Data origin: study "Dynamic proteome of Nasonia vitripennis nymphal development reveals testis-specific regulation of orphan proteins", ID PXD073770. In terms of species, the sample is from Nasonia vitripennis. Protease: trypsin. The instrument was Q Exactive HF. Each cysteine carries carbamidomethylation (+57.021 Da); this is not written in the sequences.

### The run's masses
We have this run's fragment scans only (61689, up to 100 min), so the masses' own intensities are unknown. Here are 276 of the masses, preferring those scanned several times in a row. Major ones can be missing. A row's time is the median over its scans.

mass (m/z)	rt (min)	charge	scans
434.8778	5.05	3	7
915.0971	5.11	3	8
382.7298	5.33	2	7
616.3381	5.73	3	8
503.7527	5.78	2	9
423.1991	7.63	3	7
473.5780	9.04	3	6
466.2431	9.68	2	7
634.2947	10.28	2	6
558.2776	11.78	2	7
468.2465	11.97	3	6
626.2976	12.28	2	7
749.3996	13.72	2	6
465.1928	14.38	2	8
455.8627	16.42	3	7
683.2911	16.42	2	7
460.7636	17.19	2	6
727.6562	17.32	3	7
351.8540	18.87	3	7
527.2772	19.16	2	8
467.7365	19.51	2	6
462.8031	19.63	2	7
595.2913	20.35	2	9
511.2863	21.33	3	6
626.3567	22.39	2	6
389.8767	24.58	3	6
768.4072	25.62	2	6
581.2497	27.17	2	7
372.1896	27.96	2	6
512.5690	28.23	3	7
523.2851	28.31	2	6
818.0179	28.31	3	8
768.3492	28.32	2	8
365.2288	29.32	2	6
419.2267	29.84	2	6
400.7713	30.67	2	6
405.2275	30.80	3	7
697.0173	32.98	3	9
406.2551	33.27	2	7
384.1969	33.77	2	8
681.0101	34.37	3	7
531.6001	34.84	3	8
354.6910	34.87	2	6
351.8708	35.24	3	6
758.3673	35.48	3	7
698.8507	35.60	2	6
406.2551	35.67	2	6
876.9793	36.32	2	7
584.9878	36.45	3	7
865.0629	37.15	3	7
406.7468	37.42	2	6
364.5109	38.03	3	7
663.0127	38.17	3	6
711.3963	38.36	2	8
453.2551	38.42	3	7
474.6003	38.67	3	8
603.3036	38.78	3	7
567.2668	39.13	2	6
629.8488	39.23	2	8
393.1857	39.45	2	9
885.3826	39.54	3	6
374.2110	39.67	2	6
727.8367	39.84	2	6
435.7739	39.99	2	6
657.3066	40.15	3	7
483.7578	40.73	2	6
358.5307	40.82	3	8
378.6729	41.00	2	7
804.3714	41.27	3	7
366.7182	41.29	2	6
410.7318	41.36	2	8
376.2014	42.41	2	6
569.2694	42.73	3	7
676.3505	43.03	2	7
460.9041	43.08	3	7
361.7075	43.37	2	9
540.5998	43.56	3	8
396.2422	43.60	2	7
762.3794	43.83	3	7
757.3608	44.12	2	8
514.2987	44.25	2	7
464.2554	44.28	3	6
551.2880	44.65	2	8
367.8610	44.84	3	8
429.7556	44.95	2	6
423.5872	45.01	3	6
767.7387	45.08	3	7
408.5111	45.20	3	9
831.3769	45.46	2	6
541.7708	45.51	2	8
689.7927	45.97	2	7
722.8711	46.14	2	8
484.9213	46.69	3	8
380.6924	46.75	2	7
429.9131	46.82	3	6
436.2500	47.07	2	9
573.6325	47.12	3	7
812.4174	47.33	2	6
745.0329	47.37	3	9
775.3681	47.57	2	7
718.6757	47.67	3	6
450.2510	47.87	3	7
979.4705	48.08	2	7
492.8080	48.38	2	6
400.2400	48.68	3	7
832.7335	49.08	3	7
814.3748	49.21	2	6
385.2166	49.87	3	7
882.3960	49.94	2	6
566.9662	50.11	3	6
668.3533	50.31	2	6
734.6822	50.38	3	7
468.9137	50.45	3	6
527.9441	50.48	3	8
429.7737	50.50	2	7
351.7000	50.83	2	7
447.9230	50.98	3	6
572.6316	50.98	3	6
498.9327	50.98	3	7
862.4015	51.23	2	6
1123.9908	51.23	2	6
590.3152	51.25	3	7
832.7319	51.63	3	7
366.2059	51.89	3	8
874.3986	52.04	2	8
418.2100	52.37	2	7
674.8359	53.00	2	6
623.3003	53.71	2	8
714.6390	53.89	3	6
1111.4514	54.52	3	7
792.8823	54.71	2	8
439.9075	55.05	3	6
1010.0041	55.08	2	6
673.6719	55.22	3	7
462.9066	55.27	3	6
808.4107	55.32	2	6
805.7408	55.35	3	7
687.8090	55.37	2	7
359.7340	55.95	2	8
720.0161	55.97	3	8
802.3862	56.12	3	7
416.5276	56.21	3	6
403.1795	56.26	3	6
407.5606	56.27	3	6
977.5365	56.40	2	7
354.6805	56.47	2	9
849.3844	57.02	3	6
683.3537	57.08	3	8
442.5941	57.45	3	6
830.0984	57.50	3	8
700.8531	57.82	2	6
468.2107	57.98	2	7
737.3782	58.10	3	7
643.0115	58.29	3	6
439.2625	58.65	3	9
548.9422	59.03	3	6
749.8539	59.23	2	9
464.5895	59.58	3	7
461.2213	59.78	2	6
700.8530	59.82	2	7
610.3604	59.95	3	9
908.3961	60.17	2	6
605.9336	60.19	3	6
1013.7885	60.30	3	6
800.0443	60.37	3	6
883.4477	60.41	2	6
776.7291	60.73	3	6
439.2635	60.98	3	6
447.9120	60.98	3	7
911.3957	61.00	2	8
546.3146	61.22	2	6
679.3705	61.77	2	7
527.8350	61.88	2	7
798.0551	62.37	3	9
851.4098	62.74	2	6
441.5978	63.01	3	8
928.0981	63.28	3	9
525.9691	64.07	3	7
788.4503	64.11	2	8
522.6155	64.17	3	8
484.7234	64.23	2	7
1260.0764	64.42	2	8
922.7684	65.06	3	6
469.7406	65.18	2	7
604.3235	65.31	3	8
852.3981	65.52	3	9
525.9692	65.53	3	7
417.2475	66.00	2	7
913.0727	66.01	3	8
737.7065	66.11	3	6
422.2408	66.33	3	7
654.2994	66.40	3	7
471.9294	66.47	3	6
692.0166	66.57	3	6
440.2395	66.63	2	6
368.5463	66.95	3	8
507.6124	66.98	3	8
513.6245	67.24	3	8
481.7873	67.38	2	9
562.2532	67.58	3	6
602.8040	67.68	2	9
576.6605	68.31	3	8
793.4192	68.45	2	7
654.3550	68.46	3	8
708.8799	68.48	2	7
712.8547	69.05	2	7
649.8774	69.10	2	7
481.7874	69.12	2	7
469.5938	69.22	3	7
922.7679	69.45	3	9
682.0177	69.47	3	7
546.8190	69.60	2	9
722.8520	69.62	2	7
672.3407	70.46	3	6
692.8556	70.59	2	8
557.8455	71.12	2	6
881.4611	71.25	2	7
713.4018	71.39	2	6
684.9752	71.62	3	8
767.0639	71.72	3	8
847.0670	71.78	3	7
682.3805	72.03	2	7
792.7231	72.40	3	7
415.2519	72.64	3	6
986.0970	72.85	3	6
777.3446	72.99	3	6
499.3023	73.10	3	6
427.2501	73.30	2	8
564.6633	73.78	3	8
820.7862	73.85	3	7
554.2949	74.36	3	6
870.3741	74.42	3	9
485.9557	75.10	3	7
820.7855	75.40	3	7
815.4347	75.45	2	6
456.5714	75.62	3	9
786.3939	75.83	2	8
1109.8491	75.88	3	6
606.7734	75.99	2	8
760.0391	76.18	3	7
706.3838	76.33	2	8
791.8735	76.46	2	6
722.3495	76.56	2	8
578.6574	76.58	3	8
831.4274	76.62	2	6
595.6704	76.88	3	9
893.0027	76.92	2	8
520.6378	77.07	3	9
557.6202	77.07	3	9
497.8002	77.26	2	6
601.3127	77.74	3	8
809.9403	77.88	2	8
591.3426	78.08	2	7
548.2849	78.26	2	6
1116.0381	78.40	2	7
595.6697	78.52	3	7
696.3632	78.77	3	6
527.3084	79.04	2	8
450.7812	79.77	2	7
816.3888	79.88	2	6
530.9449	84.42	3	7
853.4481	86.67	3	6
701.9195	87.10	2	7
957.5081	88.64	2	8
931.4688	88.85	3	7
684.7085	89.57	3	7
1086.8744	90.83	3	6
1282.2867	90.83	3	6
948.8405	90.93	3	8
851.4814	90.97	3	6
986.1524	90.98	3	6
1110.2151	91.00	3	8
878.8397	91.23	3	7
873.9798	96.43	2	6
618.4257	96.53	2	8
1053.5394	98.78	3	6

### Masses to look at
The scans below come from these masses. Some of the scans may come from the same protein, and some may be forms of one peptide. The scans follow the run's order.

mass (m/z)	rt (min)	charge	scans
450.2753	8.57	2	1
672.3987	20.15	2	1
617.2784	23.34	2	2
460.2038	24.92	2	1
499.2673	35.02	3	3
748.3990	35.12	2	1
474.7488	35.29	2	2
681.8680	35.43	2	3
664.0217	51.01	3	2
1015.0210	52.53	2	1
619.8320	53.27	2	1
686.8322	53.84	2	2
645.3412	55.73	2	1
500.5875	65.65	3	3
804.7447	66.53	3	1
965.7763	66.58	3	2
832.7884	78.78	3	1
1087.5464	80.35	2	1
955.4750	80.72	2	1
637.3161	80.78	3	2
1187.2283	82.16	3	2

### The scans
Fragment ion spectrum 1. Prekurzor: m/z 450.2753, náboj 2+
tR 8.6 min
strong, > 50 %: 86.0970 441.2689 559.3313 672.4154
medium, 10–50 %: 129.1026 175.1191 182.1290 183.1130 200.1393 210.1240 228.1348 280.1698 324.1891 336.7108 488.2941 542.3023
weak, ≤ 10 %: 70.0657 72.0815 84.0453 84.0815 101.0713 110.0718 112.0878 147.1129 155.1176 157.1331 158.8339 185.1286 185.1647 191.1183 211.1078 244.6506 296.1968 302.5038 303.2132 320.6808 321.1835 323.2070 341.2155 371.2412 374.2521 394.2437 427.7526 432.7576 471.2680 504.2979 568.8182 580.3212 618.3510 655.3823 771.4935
Peak annotations:
- y1, 175.1191
- y2, 303.2132
- y3, 374.2521
- y4, 488.2941
- y4²⁺, 244.6506
- y5, 559.3313
- y5²⁺, 280.1698
- y6, 672.4154
- y6²⁺, 336.7108
- b2, 228.1348
- b3, 341.2155
- y4-NH3, 471.2680
- y5-NH3, 542.3023
- y6-NH3, 655.3823
- b2-H2O, 210.1240
- b2-NH3, 211.1078
- b3-H2O, 323.2070
- b3-NH3, 324.1891
- b4-H2O, 394.2437
- a1, 101.0713
- a2, 200.1393
- precursor-H2O²⁺, 441.2689
- internal IA-CO, 157.1331
- internal IA, 185.1286
- immonium V, 72.0815
- immonium Q-NH3, 84.0453
- immonium K-NH3, 84.0815
- immonium L/I, 86.0970
- immonium R-NH3, 112.0878
Plausible peptides: {"QVIANAKR": "secure, 99%"}
Protein: Serine hydroxymethyltransferase (A0A7M6UVA2)

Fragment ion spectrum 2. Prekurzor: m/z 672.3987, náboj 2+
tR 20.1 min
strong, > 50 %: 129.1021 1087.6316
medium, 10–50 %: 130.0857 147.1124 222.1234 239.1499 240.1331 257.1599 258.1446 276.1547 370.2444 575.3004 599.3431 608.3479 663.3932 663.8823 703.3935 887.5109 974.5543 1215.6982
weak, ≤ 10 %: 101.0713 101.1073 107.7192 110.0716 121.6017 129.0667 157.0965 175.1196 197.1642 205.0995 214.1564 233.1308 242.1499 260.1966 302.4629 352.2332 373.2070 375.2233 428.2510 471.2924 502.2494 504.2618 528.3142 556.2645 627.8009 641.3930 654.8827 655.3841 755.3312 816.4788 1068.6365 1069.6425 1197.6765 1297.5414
Peak annotations:
- y1, 147.1124
- y2, 276.1547
- y3, 375.2233
- y4, 504.2618
- y5, 575.3004
- y6, 703.3935
- y7, 816.4788
- y8, 887.5109
- y9, 974.5543
- y10, 1087.6316
- y11, 1215.6982
- y11²⁺, 608.3479
- b2, 257.1599
- b3, 370.2444
- b5, 528.3142
- b6, 641.3930
- b10, 1068.6365
- b11, 1197.6765
- b11²⁺, 599.3431
- y1-H2O, 129.1021
- y1-NH3, 130.0857
- y2-H2O, 258.1446
- b2-H2O, 239.1499
- b2-NH3, 240.1331
- b3-H2O, 352.2332
- a1, 101.1073
- precursor-H2O²⁺, 663.3932
- precursor-NH3²⁺, 663.8823
- internal QI-CO, 214.1564
- internal QI, 242.1499
- internal KAEV, 428.2510
- immonium Q, 101.0713
- b10 isotope, 1069.6425
Plausible peptides: {"KQISALKAEVEK": "secure, 99%"}
Protein: Serine hydroxymethyltransferase (A0A7M6UVA2)

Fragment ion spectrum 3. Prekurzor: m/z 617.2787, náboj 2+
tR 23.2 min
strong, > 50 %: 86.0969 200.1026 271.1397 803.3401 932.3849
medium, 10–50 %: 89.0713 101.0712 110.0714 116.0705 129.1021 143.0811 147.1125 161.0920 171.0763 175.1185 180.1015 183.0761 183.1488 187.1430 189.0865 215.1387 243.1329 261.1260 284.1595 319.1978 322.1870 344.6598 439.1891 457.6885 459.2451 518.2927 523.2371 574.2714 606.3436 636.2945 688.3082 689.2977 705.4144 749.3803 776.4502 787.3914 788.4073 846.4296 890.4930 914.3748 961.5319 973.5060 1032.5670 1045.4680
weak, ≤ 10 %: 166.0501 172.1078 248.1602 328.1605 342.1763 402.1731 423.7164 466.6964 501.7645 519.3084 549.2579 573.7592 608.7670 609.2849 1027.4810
Peak annotations:
- y1, 175.1185
- y2, 322.1870
- y3, 459.2451
- y4, 574.2714
- y5, 689.2977
- y6, 803.3401
- y6²⁺, 402.1731
- y7, 932.3849
- y7²⁺, 466.6964
- y8, 1045.4680
- y8²⁺, 523.2371
- y9²⁺, 573.7592
- b2, 189.0865
- y7-H2O, 914.3748
- y7-H2O²⁺, 457.6885
- b2-H2O, 171.0763
- b3-H2O, 284.1595
- a2, 161.0920
- precursor-NH3²⁺, 608.7670
- internal TL-CO, 187.1430
- internal TL, 215.1387
- internal LE, 243.1329
- immonium L/I, 86.0969
- immonium H, 110.0714
Plausible peptides: {"STLENDDHFR": "secure, 99%"}
Protein: Serine hydroxymethyltransferase (A0A7M6UVA2)
Looks chimeric with: AQAANAVSTVATK, charge 2, m/z 616.34; its peaks: y1 147.1125, b2 200.1026, y2 248.1602, b3 271.1397, y3 319.1978, b4 342.1763, y5 519.3084, y6 606.3436, y7 705.4144, y8 776.4502, y9 890.4930, y10 961.5319, y11 1032.5670

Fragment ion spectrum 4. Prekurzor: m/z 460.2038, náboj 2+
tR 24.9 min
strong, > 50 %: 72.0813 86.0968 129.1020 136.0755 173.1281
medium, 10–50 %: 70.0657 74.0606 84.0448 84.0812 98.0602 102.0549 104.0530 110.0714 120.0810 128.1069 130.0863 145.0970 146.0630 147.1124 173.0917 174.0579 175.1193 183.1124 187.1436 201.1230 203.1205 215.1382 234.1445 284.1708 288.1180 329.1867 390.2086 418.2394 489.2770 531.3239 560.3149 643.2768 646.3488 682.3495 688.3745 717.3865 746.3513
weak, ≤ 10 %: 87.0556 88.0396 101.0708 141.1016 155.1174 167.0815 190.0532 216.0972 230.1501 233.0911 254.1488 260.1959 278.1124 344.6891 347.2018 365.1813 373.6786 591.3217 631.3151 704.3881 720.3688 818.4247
Peak annotations:
- y1, 147.1124
- y2, 284.1708
- y5, 631.3151
- y6, 746.3513
- y6²⁺, 373.6786
- b1, 174.0579
- y1-H2O, 129.1020
- y1-NH3, 130.0863
- y6-CH4SO, 682.3495
- a1, 146.0630
- immonium K-NH3, 84.0812
- immonium L/I, 86.0968
- immonium D, 88.0396
- immonium M, 104.0530
- immonium H, 110.0714
Plausible peptides: {"[Acetyl]-MDSM[Oxidation]IHK": "secure, 99%"}
Protein: Serine hydroxymethyltransferase (A0A7M6UVA2)
Looks chimeric with: VTADIAATR, charge 2, m/z 459.26; its peaks: y1 175.1193, b2 201.1230, y3 347.2018, y4 418.2394, y5 531.3239, y6 646.3488, y7 717.3865

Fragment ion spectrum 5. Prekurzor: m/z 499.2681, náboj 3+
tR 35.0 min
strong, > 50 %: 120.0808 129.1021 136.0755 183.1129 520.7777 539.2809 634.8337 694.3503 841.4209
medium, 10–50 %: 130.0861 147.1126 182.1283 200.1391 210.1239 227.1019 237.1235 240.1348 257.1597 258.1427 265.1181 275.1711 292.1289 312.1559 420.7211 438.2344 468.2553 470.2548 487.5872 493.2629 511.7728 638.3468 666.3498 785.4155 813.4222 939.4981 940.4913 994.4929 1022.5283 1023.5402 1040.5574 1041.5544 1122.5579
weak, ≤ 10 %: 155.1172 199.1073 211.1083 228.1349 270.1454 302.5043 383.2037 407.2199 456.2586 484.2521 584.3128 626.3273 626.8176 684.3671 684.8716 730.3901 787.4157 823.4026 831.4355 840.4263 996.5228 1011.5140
Peak annotations:
- y1, 147.1126
- y2, 275.1711
- y3, 438.2344
- y4, 539.2809
- y4²⁺, 270.1454
- y5, 638.3468
- y6, 785.4155
- y8, 1011.5140
- y9²⁺, 584.3128
- y10²⁺, 634.8337
- y11²⁺, 684.3671
- b2, 228.1349
- y1-H2O, 129.1021
- y1-NH3, 130.0861
- y2-H2O, 257.1597
- y2-NH3, 258.1427
- y8-NH3, 994.4929
- y10-NH3²⁺, 626.3273
- b2-H2O, 210.1239
- b2-NH3, 211.1083
- b3-NH3, 312.1559
- b4-NH3, 468.2553
- b6-NH3, 694.3503
- b7-H2O, 840.4263
- b7-NH3, 841.4209
- b7-H2O²⁺, 420.7211
- b8-H2O, 939.4981
- b8-NH3, 940.4913
- b8-H2O²⁺, 470.2548
- b9-H2O, 1040.5574
- b9-H2O²⁺, 520.7777
- a2, 200.1391
- precursor-H2O³⁺, 493.2629
- internal PE-CO, 199.1073
- internal PE, 227.1019
- internal TY-CO, 237.1235
- internal TY, 265.1181
- internal YQ, 292.1289
- internal RPE, 383.2037
- internal TRPE, 484.2521
- immonium F, 120.0808
- immonium Y, 136.0755
- y11²⁺ isotope, 684.8716
Plausible peptides: {"QVTRPEFVTYQK": "secure, 99%"}
Protein: Serine hydroxymethyltransferase (A0A7M6UVA2)

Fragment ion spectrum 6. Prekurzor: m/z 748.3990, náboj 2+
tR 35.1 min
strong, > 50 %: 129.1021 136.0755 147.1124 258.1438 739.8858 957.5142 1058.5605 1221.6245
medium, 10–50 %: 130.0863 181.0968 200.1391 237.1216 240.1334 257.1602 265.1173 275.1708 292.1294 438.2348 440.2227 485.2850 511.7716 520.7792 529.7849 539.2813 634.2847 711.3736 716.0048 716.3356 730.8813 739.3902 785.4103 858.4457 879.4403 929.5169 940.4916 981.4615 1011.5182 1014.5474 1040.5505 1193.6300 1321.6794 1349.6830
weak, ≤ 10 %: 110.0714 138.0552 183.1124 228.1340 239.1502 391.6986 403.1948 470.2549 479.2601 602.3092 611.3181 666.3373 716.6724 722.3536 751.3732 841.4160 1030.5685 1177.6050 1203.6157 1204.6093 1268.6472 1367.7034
The same neutral mass as scan 5, at another charge and at about the same time. Shared peaks include that scan's b2, y1, y2, y3, y4, y6 and y8.
Peak annotations:
- y1, 147.1124
- y2, 275.1708
- y3, 438.2348
- y4, 539.2813
- y6, 785.4103
- y8, 1011.5182
- b2, 228.1340
- b4, 485.2850
- b6, 711.3736
- b7, 858.4457
- b8, 957.5142
- b8²⁺, 479.2601
- b9, 1058.5605
- b9²⁺, 529.7849
- b10, 1221.6245
- b10²⁺, 611.3181
- b11, 1349.6830
- y1-H2O, 129.1021
- y1-NH3, 130.0863
- y2-H2O, 257.1602
- y2-NH3, 258.1438
- b7-NH3, 841.4160
- b8-NH3, 940.4916
- b8-H2O²⁺, 470.2549
- b9-H2O, 1040.5505
- b9-H2O²⁺, 520.7792
- b10-H2O, 1203.6157
- b10-H2O²⁺, 602.3092
- b11-H2O²⁺, 666.3373
- a2, 200.1391
- a8, 929.5169
- a9, 1030.5685
- a10, 1193.6300
- a11, 1321.6794
- precursor-H2O²⁺, 739.3902
- precursor-NH3²⁺, 739.8858
- internal TY-CO, 237.1216
- internal TY, 265.1173
- internal YQ, 292.1294
- immonium Y, 136.0755
- b10-H2O isotope, 1204.6093
Plausible peptides: {"QVTRPEFVTYQK": "secure, 99%"}
Protein: Serine hydroxymethyltransferase (A0A7M6UVA2)

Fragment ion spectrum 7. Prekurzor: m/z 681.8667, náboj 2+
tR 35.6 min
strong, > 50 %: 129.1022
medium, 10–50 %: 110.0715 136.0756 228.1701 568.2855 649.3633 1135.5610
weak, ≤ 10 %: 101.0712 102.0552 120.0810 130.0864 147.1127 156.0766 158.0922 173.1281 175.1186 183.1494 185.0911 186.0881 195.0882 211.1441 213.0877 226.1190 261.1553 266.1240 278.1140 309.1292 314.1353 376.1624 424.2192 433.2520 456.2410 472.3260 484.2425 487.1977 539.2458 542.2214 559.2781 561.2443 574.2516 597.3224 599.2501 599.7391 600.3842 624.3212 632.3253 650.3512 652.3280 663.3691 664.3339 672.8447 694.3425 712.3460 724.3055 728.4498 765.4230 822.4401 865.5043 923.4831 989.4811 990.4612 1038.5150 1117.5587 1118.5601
Peak annotations:
- y1, 147.1127
- y2, 261.1553
- y3, 424.2192
- y4, 539.2458
- y5, 652.3280
- y7, 822.4401
- y8, 923.4831
- y9, 1038.5150
- y10, 1135.5610
- y10²⁺, 568.2855
- b2, 228.1701
- y1-H2O, 129.1022
- y1-NH3, 130.0864
- y10-H2O, 1117.5587
- y10-H2O²⁺, 559.2781
- b2-NH3, 211.1441
- internal PDT, 314.1353
- internal PDTGL, 484.2425
- internal PDTGLI, 597.3224
- immonium Y, 136.0756
Plausible peptides: {"VKPDTGLIDYNK": "secure, 99%"}
Protein: Serine hydroxymethyltransferase (A0A7M6UVA2)
Looks chimeric with: NGHGAHYYYIHQQLLAR, charge 3, m/z 681.01; its peaks: y1 175.1186, b3 309.1292, y4 472.3260, b6 574.2516, y5 600.3842, y7 865.5043

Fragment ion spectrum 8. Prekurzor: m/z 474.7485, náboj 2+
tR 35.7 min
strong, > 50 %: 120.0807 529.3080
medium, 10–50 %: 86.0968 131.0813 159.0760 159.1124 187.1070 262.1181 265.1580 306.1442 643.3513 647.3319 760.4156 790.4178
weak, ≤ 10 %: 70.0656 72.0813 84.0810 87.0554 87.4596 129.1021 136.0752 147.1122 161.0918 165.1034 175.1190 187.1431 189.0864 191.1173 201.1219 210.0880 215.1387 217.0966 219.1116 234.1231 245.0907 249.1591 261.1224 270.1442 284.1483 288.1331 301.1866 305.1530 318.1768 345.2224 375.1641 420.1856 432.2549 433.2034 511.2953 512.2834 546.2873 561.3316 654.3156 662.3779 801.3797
Peak annotations:
- y1, 175.1190
- y3, 345.2224
- y4, 432.2549
- y5, 529.3080
- y5²⁺, 265.1580
- y6, 643.3513
- y7, 790.4178
- b2, 159.0760
- b3, 306.1442
- b4, 420.1856
- y5-H2O, 511.2953
- y5-NH3, 512.2834
- b3-H2O, 288.1331
- a2, 131.0813
- internal AF-CO, 191.1173
- internal AF, 219.1116
- internal FN-CO, 234.1231
- internal FN, 262.1181
- immonium P, 70.0656
- immonium L/I, 86.0968
- immonium N, 87.0554
- immonium F, 120.0807
Plausible peptides: {"SAFNPSGIR": "secure, 99%"}
Protein: Serine hydroxymethyltransferase (A0A7M6UVA2)
Looks chimeric with: SVITLDGNK, charge 2, m/z 473.76; its peaks: y1 147.1122, b2 187.1070, y3 318.1768, y4 433.2034, y5 546.2873, y6 647.3319, y7 760.4156

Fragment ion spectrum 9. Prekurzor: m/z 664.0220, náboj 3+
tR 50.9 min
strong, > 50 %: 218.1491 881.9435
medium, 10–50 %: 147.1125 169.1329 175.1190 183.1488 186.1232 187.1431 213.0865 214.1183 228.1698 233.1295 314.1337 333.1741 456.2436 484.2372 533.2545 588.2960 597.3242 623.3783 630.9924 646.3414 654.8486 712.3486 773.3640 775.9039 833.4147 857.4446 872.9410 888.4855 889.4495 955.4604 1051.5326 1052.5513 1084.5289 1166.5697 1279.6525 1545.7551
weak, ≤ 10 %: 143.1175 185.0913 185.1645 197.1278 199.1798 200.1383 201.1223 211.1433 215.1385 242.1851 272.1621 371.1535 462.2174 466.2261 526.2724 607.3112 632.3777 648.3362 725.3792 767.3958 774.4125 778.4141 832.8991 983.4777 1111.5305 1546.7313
Compared with scan 7, this peptide measures about 627.33 Da heavier. Shared peaks include scan 7's b2 and y1. Shifted by that mass, divided by the ion's charge: scan 7's y3 to 1051.5326 (y9 here), y4 to 1166.5697 (y10 here), y5 to 1279.6525 (y11 here), y10²⁺ to 881.9435 (y16²⁺ here).
Peak annotations:
- y1, 147.1125
- y2, 218.1491
- y3, 333.1741
- y4, 462.2174
- y5, 533.2545
- y6, 646.3414
- y9, 1051.5326
- y9²⁺, 526.2724
- y10, 1166.5697
- y11, 1279.6525
- y13²⁺, 725.3792
- y14²⁺, 775.9039
- y15²⁺, 833.4147
- y16²⁺, 881.9435
- y16³⁺, 588.2960
- y17³⁺, 630.9924
- b2, 228.1698
- y2-H2O, 200.1383
- y2-NH3, 201.1223
- y14-NH3²⁺, 767.3958
- y16-H2O²⁺, 872.9410
- b2-NH3, 211.1433
- internal PD-CO, 185.0913
- internal PD, 213.0865
- internal KL, 242.1851
- internal TGL, 272.1621
- internal PDT, 314.1337
- internal PDTG, 371.1535
- internal PDTGL, 484.2372
- internal PDTGLI, 597.3242
Plausible peptides: {"VKPDTGLIDYNKLAEDAK": "secure, 99%"}
Protein: Serine hydroxymethyltransferase (A0A7M6UVA2)

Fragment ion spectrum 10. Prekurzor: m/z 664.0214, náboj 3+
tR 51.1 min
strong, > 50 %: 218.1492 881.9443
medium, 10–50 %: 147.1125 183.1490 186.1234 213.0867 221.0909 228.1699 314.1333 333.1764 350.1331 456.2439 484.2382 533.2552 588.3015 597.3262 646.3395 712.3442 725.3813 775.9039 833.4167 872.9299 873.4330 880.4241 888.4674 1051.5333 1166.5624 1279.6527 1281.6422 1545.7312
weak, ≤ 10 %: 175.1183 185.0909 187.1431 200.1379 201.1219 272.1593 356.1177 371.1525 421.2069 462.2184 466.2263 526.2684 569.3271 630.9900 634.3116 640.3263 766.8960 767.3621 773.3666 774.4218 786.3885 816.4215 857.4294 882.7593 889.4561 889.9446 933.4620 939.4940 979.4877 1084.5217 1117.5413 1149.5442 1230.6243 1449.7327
The same precursor as scan 9 and at about the same time. The peaks in common include scan 9's y9²⁺, y10, y11, y13²⁺, y14²⁺, y15²⁺, y16²⁺ and y16³⁺.
Peak annotations:
- y1, 147.1125
- y2, 218.1492
- y3, 333.1764
- y4, 462.2184
- y5, 533.2552
- y6, 646.3395
- y8, 888.4674
- y9, 1051.5333
- y9²⁺, 526.2684
- y10, 1166.5624
- y11, 1279.6527
- y11²⁺, 640.3263
- y13²⁺, 725.3813
- y14²⁺, 775.9039
- y15²⁺, 833.4167
- y16²⁺, 881.9443
- y16³⁺, 588.3015
- b2, 228.1699
- y2-H2O, 200.1379
- y2-NH3, 201.1219
- y10-NH3, 1149.5442
- y14-H2O²⁺, 766.8960
- y16-H2O²⁺, 872.9299
- y16-NH3²⁺, 873.4330
- internal PD-CO, 185.0909
- internal PD, 213.0867
- internal TGL, 272.1593
- internal PDT, 314.1333
- internal PDTG, 371.1525
- internal PDTGL, 484.2382
- internal PDTGLI, 597.3262
Plausible peptides: {"VKPDTGLIDYNKLAEDAK": "secure, 99%"}
Protein: Serine hydroxymethyltransferase (A0A7M6UVA2)

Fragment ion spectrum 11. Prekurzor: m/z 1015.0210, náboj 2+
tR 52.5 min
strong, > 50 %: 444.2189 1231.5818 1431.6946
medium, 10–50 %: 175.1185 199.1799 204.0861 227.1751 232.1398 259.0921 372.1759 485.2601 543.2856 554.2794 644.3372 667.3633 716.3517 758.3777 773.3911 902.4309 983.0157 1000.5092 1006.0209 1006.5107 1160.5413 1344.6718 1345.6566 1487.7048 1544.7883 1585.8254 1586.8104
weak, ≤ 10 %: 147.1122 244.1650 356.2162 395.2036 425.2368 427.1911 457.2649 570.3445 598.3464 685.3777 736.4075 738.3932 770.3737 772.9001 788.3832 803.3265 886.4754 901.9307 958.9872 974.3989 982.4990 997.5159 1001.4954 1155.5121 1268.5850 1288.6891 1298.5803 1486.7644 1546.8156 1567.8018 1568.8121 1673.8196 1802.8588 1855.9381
Peak annotations:
- y1, 175.1185
- y4, 444.2189
- y5, 543.2856
- y6, 644.3372
- y7, 758.3777
- y8, 886.4754
- y9, 1000.5092
- y10, 1160.5413
- y11, 1231.5818
- y12, 1344.6718
- y13, 1431.6946
- y13²⁺, 716.3517
- y14, 1544.7883
- y14²⁺, 772.9001
- y15, 1673.8196
- y16, 1802.8588
- y16²⁺, 901.9307
- b2, 227.1751
- b3, 356.2162
- b4, 485.2601
- b5, 598.3464
- b6, 685.3777
- b13, 1486.7644
- b14, 1585.8254
- y4-NH3, 427.1911
- y9-H2O, 982.4990
- b6-H2O, 667.3633
- b14-H2O, 1567.8018
- b14-NH3, 1568.8121
- a2, 199.1799
- a4, 457.2649
- a5, 570.3445
- precursor-H2O²⁺, 1006.0209
- precursor-NH3²⁺, 1006.5107
- internal EE, 259.0921
- internal LEE, 372.1759
- y16²⁺ isotope, 902.4309
Plausible peptides: {"ILEEISIACNKNTVPGDR": "secure, 99%"}
Protein: Serine hydroxymethyltransferase (A0A7M6UVA2)

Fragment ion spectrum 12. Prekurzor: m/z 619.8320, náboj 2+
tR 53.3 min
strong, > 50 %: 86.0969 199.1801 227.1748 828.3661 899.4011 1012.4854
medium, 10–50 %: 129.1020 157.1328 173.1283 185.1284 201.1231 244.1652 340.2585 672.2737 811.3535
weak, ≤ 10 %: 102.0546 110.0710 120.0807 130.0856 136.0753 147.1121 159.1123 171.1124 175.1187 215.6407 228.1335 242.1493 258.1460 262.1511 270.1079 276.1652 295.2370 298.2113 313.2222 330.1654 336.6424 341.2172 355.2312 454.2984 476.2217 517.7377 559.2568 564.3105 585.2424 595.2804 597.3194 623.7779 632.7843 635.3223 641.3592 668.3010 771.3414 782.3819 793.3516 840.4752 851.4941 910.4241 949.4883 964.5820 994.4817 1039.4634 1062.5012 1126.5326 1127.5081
Peak annotations:
- y1, 175.1187
- y2, 262.1511
- y4, 585.2424
- y5, 672.2737
- y5²⁺, 336.6424
- y6, 771.3414
- y7, 828.3661
- y8, 899.4011
- y9, 1012.4854
- b2, 227.1748
- b3, 340.2585
- y9-H2O, 994.4817
- a2, 199.1801
- internal IA-CO, 157.1328
- internal IA, 185.1284
- internal AGV, 228.1335
- internal IAG, 242.1493
- internal IIA, 298.2113
- internal IAGV, 341.2172
- internal IIAG, 355.2312
- immonium L/I, 86.0969
- immonium Y, 136.0753
Plausible peptides: {"IIIAGVSCYSR": "secure, 99%"}
Protein: Serine hydroxymethyltransferase (A0A7M6UVA2)

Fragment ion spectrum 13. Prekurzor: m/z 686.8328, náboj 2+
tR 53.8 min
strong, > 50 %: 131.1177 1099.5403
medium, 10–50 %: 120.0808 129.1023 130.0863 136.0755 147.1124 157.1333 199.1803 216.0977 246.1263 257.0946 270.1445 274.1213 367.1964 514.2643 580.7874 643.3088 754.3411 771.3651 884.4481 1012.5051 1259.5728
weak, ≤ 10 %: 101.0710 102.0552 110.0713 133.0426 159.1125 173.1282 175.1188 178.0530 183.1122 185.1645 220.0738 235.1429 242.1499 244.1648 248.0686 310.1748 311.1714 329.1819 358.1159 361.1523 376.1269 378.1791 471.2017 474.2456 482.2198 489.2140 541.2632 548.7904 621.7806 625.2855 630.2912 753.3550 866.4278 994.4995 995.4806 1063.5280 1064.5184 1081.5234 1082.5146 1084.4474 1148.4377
Peak annotations:
- y1, 147.1124
- y2, 310.1748
- y3, 367.1964
- y4, 514.2643
- y5, 643.3088
- y6, 771.3651
- y7, 884.4481
- y8, 1012.5051
- y9, 1099.5403
- y10, 1259.5728
- y10²⁺, 630.2912
- b2, 274.1213
- b3, 361.1523
- b4, 489.2140
- y1-H2O, 129.1023
- y1-NH3, 130.0863
- y6-H2O, 753.3550
- y6-NH3, 754.3411
- y8-H2O, 994.4995
- y8-NH3, 995.4806
- y9-H2O, 1081.5234
- y9-NH3, 1082.5146
- y9-H2O²⁺, 541.2632
- y10-NH3²⁺, 621.7806
- b4-H2O, 471.2017
- a2, 246.1263
- internal SQ, 216.0977
- internal CS-CO, 220.0738
- internal QL, 242.1499
- internal CS, 248.0686
- internal SQL-H2O, 311.1714
- internal SQL, 329.1819
- internal CSQ-H2O, 358.1159
- internal CSQ, 376.1269
- immonium Q, 101.0710
- immonium E, 102.0552
- immonium F, 120.0808
- immonium C(cam), 133.0426
- immonium Y, 136.0755
Plausible peptides: {"LCSQLQEFGYK": "secure, 99%"}
Protein: Serine hydroxymethyltransferase (A0A7M6UVA2)

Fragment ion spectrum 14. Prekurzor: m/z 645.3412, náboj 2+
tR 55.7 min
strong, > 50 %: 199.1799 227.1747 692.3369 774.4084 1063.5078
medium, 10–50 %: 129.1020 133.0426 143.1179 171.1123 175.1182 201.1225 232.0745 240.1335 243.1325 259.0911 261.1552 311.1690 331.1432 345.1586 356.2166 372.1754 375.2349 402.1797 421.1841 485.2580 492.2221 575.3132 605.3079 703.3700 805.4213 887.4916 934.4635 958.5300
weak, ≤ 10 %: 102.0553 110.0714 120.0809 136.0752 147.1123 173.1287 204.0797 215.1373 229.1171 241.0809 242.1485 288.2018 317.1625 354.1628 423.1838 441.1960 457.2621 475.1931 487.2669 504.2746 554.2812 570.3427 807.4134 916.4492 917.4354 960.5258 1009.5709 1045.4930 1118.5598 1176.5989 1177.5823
Compared with scan 11, this peptide measures about 739.36 Da lighter. Recurring here: scan 11's b2, b3 and b4. Shifted by that mass: that scan's y8 to 147.1123 (y1 here), y9 to 261.1552 (y2 here), y10 to 421.1841 (y3 here), y11 to 492.2221 (y4 here), y12 to 605.3079 (y5 here).
Peak annotations:
- y1, 147.1123
- y2, 261.1552
- y3, 421.1841
- y4, 492.2221
- y5, 605.3079
- y6, 692.3369
- y7, 805.4213
- y8, 934.4635
- y9, 1063.5078
- y10, 1176.5989
- b2, 227.1747
- b3, 356.2166
- b4, 485.2580
- y1-H2O, 129.1020
- y4-NH3, 475.1931
- y8-H2O, 916.4492
- y8-NH3, 917.4354
- y9-H2O, 1045.4930
- a2, 199.1799
- a4, 457.2621
- internal IS-CO, 173.1287
- internal IS, 201.1225
- internal AC-CO, 204.0797
- internal LE-CO, 215.1373
- internal AC, 232.0745
- internal EE-H2O, 241.0809
- internal LE, 243.1325
- internal EE, 259.0911
- internal IAC, 345.1586
- internal LEE-H2O, 354.1628
- internal LEE, 372.1754
- immonium E, 102.0553
- immonium C(cam), 133.0426
Plausible peptides: {"ILEEISIACNK": "secure, 99%"}
Protein: Serine hydroxymethyltransferase (A0A7M6UVA2)
Looks chimeric with: GLCAIAQAESLR, charge 2, m/z 644.84; its peaks: b2 171.1123, y1 175.1182, y2 288.2018, b3 331.1432, y3 375.2349, b4 402.1797, y4 504.2746, y5 575.3132, y6 703.3700, y7 774.4084, y8 887.4916, y9 958.5300, y10 1118.5598

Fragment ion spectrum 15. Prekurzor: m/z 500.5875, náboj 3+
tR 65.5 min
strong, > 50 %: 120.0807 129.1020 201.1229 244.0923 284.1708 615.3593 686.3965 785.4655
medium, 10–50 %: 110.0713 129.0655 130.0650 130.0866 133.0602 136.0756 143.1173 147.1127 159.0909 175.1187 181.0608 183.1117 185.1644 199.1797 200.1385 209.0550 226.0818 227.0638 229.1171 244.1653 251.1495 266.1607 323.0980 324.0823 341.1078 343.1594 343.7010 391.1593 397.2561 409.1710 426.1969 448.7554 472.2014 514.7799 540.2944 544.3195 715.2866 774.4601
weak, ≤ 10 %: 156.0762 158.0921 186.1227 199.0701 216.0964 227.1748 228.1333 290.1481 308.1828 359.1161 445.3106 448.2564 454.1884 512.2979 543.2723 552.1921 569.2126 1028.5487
Peak annotations:
- y1, 147.1127
- y2, 284.1708
- y3, 397.2561
- y4, 544.3195
- y5, 615.3593
- y5²⁺, 308.1828
- y6, 686.3965
- y6²⁺, 343.7010
- y7, 785.4655
- y9, 1028.5487
- y9²⁺, 514.7799
- b2, 244.0923
- b3, 359.1161
- b4, 472.2014
- b6, 715.2866
- y1-H2O, 129.1020
- y1-NH3, 130.0866
- y2-H2O, 266.1607
- y8-NH3²⁺, 448.7554
- b2-H2O, 226.0818
- b2-NH3, 227.0638
- b3-H2O, 341.1078
- b4-H2O, 454.1884
- b5-H2O, 569.2126
- a2, 216.0964
- internal QV-CO, 200.1385
- internal DI-CO, 201.1229
- internal QV, 228.1333
- internal DI, 229.1171
- internal IH, 251.1495
- internal AAF, 290.1481
- internal NDI, 343.1594
- immonium H, 110.0713
- immonium F, 120.0807
Plausible peptides: {"ENDIDQVAAFIHK": "secure, 99%"}
Protein: Serine hydroxymethyltransferase (A0A7M6UVA2)

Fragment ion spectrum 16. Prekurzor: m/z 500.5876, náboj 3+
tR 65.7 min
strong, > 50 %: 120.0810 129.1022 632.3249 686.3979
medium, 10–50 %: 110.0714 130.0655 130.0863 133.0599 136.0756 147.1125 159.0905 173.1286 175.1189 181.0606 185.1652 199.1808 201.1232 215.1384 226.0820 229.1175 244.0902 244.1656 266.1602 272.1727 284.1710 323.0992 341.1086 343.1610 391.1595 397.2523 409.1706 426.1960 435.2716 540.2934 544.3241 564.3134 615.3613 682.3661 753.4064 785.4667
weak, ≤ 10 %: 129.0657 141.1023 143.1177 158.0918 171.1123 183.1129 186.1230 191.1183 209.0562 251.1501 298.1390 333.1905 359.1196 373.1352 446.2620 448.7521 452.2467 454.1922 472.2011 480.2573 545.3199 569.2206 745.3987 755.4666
The same precursor as scan 15 and at about the same time. The peaks in common include that scan's b4, y1, y2, y3, y4, y5, y6 and y7.
Peak annotations:
- y1, 147.1125
- y2, 284.1710
- y3, 397.2523
- y4, 544.3241
- y5, 615.3613
- y6, 686.3979
- y7, 785.4667
- b2, 244.0902
- b3, 359.1196
- b4, 472.2011
- y1-H2O, 129.1022
- y1-NH3, 130.0863
- y2-H2O, 266.1602
- y8-NH3²⁺, 448.7521
- b2-H2O, 226.0820
- b3-H2O, 341.1086
- b4-H2O, 454.1922
- b5-H2O, 569.2206
- internal VA-CO, 143.1177
- internal VA, 171.1123
- internal DI-CO, 201.1232
- internal DI, 229.1175
- internal IH, 251.1501
- internal NDI, 343.1610
- immonium H, 110.0714
- immonium F, 120.0810
Plausible peptides: {"ENDIDQVAAFIHK": "secure, 99%"}
Protein: Serine hydroxymethyltransferase (A0A7M6UVA2)

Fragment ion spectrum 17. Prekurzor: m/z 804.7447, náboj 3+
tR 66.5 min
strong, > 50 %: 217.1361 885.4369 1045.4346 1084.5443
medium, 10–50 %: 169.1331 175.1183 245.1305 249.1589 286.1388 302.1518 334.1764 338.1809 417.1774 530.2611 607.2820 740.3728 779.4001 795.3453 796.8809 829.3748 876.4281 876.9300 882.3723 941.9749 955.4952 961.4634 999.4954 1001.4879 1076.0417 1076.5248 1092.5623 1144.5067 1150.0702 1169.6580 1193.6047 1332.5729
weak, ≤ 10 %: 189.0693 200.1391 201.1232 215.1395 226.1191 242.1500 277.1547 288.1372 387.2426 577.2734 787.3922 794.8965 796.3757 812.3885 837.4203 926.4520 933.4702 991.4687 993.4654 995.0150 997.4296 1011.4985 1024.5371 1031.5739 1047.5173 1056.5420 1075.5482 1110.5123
Peak annotations:
- y8, 955.4952
- y9, 1092.5623
- y10, 1193.6047
- y14²⁺, 779.4001
- y16²⁺, 885.4369
- y17²⁺, 941.9749
- y18²⁺, 999.4954
- y20²⁺, 1084.5443
- y21²⁺, 1150.0702
- b2, 245.1305
- b3, 302.1518
- b5, 530.2611
- y16-H2O²⁺, 876.4281
- y16-NH3²⁺, 876.9300
- y17-NH3²⁺, 933.4702
- y19-NH3²⁺, 1047.5173
- y20-NH3²⁺, 1076.0417
- b8-H2O, 837.4203
- a2, 217.1361
- internal MG, 189.0693
- internal LT, 215.1395
- internal GLD, 286.1388
- internal MGLD, 417.1774
- internal PDGGHL, 577.2734
Plausible peptides: {"IMGLDLPDGGHLTHGFFTNNKK": "probable, 90%"}
Protein: Serine hydroxymethyltransferase (A0A7M6UVA2)

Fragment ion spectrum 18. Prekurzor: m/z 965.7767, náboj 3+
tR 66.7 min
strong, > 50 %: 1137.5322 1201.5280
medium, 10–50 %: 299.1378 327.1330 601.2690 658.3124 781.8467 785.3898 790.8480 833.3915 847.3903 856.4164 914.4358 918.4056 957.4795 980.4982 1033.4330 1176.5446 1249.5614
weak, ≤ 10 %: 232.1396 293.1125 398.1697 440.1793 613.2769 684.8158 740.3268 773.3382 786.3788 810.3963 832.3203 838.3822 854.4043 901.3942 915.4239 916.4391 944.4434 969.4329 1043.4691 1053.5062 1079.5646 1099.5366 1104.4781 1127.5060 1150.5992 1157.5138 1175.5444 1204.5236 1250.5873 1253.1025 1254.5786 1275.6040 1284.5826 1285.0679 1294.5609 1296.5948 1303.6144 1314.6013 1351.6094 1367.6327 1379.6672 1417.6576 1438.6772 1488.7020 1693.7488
Peak annotations: -
Plausible peptides: none found

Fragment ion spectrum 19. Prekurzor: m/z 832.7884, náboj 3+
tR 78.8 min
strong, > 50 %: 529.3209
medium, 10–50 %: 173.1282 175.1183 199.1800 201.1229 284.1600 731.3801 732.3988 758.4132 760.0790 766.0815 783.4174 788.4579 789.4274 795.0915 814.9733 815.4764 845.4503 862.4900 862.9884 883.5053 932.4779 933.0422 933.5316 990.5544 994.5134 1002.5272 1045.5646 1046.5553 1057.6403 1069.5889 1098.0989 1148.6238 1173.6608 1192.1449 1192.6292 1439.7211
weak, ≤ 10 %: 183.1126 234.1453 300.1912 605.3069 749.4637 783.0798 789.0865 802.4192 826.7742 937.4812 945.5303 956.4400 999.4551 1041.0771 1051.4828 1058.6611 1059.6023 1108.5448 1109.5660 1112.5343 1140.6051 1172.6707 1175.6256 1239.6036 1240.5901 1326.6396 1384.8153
Peak annotations:
- y2, 234.1453
- y8, 788.4579
- y10, 1057.6403
- y10²⁺, 529.3209
- y11, 1172.6707
- y13, 1384.8153
- y14²⁺, 749.4637
- y15²⁺, 814.9733
- y16²⁺, 883.5053
- y17²⁺, 933.0422
- y18²⁺, 990.5544
- y19²⁺, 1041.0771
- y20²⁺, 1069.5889
- y21²⁺, 1098.0989
- y21³⁺, 732.3988
- y22²⁺, 1148.6238
- y22³⁺, 766.0815
- y23²⁺, 1192.1449
- y23³⁺, 795.0915
- b2, 201.1229
- b10, 999.4551
- b11, 1112.5343
- b14, 1439.7211
- b23²⁺, 1175.6256
- b2-H2O, 183.1126
- b3-H2O, 284.1600
- a2, 173.1282
- precursor-H2O³⁺, 826.7742
- internal VSL, 300.1912
- y15²⁺ isotope, 815.4764
Plausible peptides: {"ISTGGTDVHMLLVDLRPVSLTGSK": "secure, 99%"}
Protein: Serine hydroxymethyltransferase (A0A7M6UVA2)

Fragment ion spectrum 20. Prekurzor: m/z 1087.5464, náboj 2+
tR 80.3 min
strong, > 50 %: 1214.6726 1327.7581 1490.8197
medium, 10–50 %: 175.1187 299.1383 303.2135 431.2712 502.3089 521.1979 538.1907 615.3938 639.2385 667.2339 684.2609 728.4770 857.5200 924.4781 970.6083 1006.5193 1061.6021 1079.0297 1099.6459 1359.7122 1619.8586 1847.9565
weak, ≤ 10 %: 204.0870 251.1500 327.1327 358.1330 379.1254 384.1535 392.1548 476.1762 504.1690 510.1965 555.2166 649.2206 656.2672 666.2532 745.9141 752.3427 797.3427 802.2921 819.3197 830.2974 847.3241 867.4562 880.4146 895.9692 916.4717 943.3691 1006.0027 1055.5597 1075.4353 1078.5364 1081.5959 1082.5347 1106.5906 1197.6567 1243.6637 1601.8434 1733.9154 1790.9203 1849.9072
Peak annotations:
- y1, 175.1187
- y2, 303.2135
- y3, 431.2712
- y4, 502.3089
- y5, 615.3938
- y6, 728.4770
- y7, 857.5200
- y8, 970.6083
- y9, 1099.6459
- y10, 1214.6726
- y11, 1327.7581
- y12, 1490.8197
- y12²⁺, 745.9141
- y13, 1619.8586
- y14, 1733.9154
- y14²⁺, 867.4562
- y15, 1790.9203
- y15²⁺, 895.9692
- y16, 1847.9565
- y16²⁺, 924.4781
- y17²⁺, 1006.0027
- b2, 327.1327
- b3, 384.1535
- b5, 555.2166
- b6, 684.2609
- b7, 847.3241
- b9, 1075.4353
- y10-NH3, 1197.6567
- y13-H2O, 1601.8434
- b5-NH3, 538.1907
- b6-H2O, 666.2532
- b6-NH3, 667.2339
- b7-NH3, 830.2974
- a2, 299.1383
- a6, 656.2672
- precursor-H2O²⁺, 1078.5364
- precursor-NH3²⁺, 1079.0297
- internal GGNE, 358.1330
- internal YGGN, 392.1548
Plausible peptides: {"YYGGNEYIDEIELLAQKR": "secure, 99%"}
Protein: Serine hydroxymethyltransferase (A0A7M6UVA2)

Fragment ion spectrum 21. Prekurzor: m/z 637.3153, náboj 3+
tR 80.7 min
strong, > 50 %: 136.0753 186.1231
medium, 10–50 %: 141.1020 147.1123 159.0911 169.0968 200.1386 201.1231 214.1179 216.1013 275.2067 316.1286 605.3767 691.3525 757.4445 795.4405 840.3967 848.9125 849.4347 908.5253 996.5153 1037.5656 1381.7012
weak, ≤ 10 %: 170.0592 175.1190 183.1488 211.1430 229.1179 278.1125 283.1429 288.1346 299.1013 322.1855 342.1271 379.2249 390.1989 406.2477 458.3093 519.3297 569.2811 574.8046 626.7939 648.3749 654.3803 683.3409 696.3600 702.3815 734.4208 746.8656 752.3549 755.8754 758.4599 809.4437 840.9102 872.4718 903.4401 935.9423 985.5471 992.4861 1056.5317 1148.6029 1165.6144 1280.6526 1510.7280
Peak annotations:
- y1, 147.1123
- y2, 275.2067
- y3, 406.2477
- y4, 519.3297
- y5, 648.3749
- y6, 795.4405
- y7, 908.5253
- y8, 1037.5656
- y9, 1165.6144
- y10, 1280.6526
- y11, 1381.7012
- y11²⁺, 691.3525
- y12, 1510.7280
- y12²⁺, 755.8754
- y13²⁺, 848.9125
- b2, 214.1179
- y9-NH3, 1148.6029
- y9-NH3²⁺, 574.8046
- y12-H2O²⁺, 746.8656
- y13-NH3²⁺, 840.3967
- a2, 186.1231
- internal WE-CO, 288.1346
- internal WE, 316.1286
- internal ELF, 390.1989
- immonium W, 159.0911
Plausible peptides: {"NVWETDQELFELMKK": "secure, 99%"}
Protein: Serine hydroxymethyltransferase (A0A7M6UVA2)
Looks chimeric with: DIKPQNLLLDPETGILK, charge 3, m/z 636.37; its peaks: b2 229.1179, b6 696.3600, y7 757.4445, b7 809.4437, y8 872.4718, y9 985.5471

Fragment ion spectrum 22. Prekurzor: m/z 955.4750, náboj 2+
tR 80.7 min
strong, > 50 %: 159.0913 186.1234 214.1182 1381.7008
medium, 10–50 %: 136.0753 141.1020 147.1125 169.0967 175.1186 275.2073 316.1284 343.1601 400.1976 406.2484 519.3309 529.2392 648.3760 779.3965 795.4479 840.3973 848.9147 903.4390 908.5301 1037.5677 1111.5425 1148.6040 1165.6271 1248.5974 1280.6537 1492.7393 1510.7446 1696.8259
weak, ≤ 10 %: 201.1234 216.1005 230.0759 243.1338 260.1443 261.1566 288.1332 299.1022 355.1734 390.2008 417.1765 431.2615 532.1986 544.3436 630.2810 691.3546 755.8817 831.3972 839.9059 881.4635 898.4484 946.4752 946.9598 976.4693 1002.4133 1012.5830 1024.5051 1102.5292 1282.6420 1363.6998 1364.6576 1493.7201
The same neutral mass as scan 21, in a different charge state and at about the same time. Shared peaks include that scan's y8, y9, y10, y11, y11²⁺, y12, y12²⁺ and y13²⁺.
Peak annotations:
- y1, 147.1125
- y2, 275.2073
- y3, 406.2484
- y4, 519.3309
- y5, 648.3760
- y6, 795.4479
- y7, 908.5301
- y8, 1037.5677
- y9, 1165.6271
- y10, 1280.6537
- y11, 1381.7008
- y11²⁺, 691.3546
- y12, 1510.7446
- y12²⁺, 755.8817
- y13, 1696.8259
- y13²⁺, 848.9147
- y14²⁺, 898.4484
- b2, 214.1182
- b3, 400.1976
- b4, 529.2392
- b5, 630.2810
- b8, 1002.4133
- y9-NH3, 1148.6040
- y11-H2O, 1363.6998
- y12-H2O, 1492.7393
- y12-NH3, 1493.7201
- y13-H2O²⁺, 839.9059
- y13-NH3²⁺, 840.3973
- a2, 186.1234
- precursor-NH3²⁺, 946.9598
- internal EL, 243.1338
- internal MK, 260.1443
- internal WE-CO, 288.1332
- internal WE, 316.1284
- internal ELF, 390.2008
- internal WET, 417.1765
- immonium W, 159.0913
Plausible peptides: {"NVWETDQELFELMKK": "secure, 99%"}
Protein: Serine hydroxymethyltransferase (A0A7M6UVA2)

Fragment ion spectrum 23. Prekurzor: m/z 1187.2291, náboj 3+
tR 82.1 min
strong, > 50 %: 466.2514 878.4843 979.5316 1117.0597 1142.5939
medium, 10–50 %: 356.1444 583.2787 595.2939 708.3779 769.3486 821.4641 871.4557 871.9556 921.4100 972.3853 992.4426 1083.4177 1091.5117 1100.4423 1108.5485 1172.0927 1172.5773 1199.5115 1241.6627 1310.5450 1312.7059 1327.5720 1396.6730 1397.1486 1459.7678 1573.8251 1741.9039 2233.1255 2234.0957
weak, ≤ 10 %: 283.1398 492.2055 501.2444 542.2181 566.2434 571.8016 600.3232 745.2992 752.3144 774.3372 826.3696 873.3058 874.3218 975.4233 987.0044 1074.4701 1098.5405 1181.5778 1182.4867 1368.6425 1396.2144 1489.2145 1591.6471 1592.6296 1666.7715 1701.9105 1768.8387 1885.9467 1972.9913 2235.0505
Peak annotations:
- y4, 466.2514
- y5, 595.2939
- y6, 708.3779
- y7, 821.4641
- y8, 878.4843
- y9, 979.5316
- y10, 1142.5939
- y10²⁺, 571.8016
- y11, 1241.6627
- y12, 1312.7059
- y13, 1459.7678
- y14, 1573.8251
- y16, 1741.9039
- y16²⁺, 871.4557
- y18, 1885.9467
- y19, 1972.9913
- y19²⁺, 987.0044
- y21, 2233.1255
- y21²⁺, 1117.0597
- y27²⁺, 1489.2145
- y30²⁺, 1666.7715
- b5, 583.2787
- b6, 769.3486
- b7, 826.3696
- b9, 1100.4423
- b10, 1199.5115
- b11, 1327.5720
- y21-NH3²⁺, 1108.5485
- y22-H2O²⁺, 1172.0927
- y22-NH3²⁺, 1172.5773
- b5-NH3, 566.2434
- b9-NH3, 1083.4177
- b10-NH3, 1182.4867
- b11-NH3, 1310.5450
- internal PAN, 283.1398
- internal PEE, 356.1444
- internal PYSGS, 492.2055
- internal PANFA, 501.2444
- y16²⁺ isotope, 871.9556
Plausible peptides: {"LNPEEWGCNVQPYSGSPANFAVYTGLIEPHGR": "secure, 99%"}
Protein: Serine hydroxymethyltransferase (A0A7M6UVA2)

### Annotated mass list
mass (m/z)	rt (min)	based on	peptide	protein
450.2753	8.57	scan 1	QVIANAKR	Serine hydroxymethyltransferase (A0A7M6UVA2)
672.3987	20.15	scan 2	KQISALKAEVEK	Serine hydroxymethyltransferase (A0A7M6UVA2)
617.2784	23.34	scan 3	STLENDDHFR	Serine hydroxymethyltransferase (A0A7M6UVA2)
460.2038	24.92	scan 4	[Acetyl]-MDSM[Oxidation]IHK	Serine hydroxymethyltransferase (A0A7M6UVA2)
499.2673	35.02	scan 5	QVTRPEFVTYQK	Serine hydroxymethyltransferase (A0A7M6UVA2)
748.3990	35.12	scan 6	QVTRPEFVTYQK	Serine hydroxymethyltransferase (A0A7M6UVA2)
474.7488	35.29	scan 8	SAFNPSGIR	Serine hydroxymethyltransferase (A0A7M6UVA2)
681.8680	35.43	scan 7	VKPDTGLIDYNK	Serine hydroxymethyltransferase (A0A7M6UVA2)
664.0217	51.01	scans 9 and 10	VKPDTGLIDYNKLAEDAK	Serine hydroxymethyltransferase (A0A7M6UVA2)
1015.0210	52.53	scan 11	ILEEISIACNKNTVPGDR	Serine hydroxymethyltransferase (A0A7M6UVA2)
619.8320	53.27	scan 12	IIIAGVSCYSR	Serine hydroxymethyltransferase (A0A7M6UVA2)
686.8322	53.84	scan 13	LCSQLQEFGYK	Serine hydroxymethyltransferase (A0A7M6UVA2)
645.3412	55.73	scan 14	ILEEISIACNK	Serine hydroxymethyltransferase (A0A7M6UVA2)
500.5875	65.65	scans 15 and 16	ENDIDQVAAFIHK	Serine hydroxymethyltransferase (A0A7M6UVA2)
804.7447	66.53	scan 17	IMGLDLPDGGHLTHGFFTNNKK	Serine hydroxymethyltransferase (A0A7M6UVA2)
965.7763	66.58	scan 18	unassigned	-
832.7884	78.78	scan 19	ISTGGTDVHMLLVDLRPVSLTGSK	Serine hydroxymethyltransferase (A0A7M6UVA2)
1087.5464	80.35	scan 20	YYGGNEYIDEIELLAQKR	Serine hydroxymethyltransferase (A0A7M6UVA2)
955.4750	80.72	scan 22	NVWETDQELFELMKK	Serine hydroxymethyltransferase (A0A7M6UVA2)
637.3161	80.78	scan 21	NVWETDQELFELMKK	Serine hydroxymethyltransferase (A0A7M6UVA2)
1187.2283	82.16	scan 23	LNPEEWGCNVQPYSGSPANFAVYTGLIEPHGR	Serine hydroxymethyltransferase (A0A7M6UVA2)

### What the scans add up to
- Scans 1, 2, 3, 4, 5, 6, 7, 8, 9, 10, 11, 12, 13, 14, 15, 16, 17, 19, 20, 21, 22 and 23: 18 peptides of Serine hydroxymethyltransferase (A0A7M6UVA2). These scans cover residues 27-48, 91-108, 115-168, 183-200, 206-216, 326-380, 384-410, 423-435 and 456-477 of its 490 residues.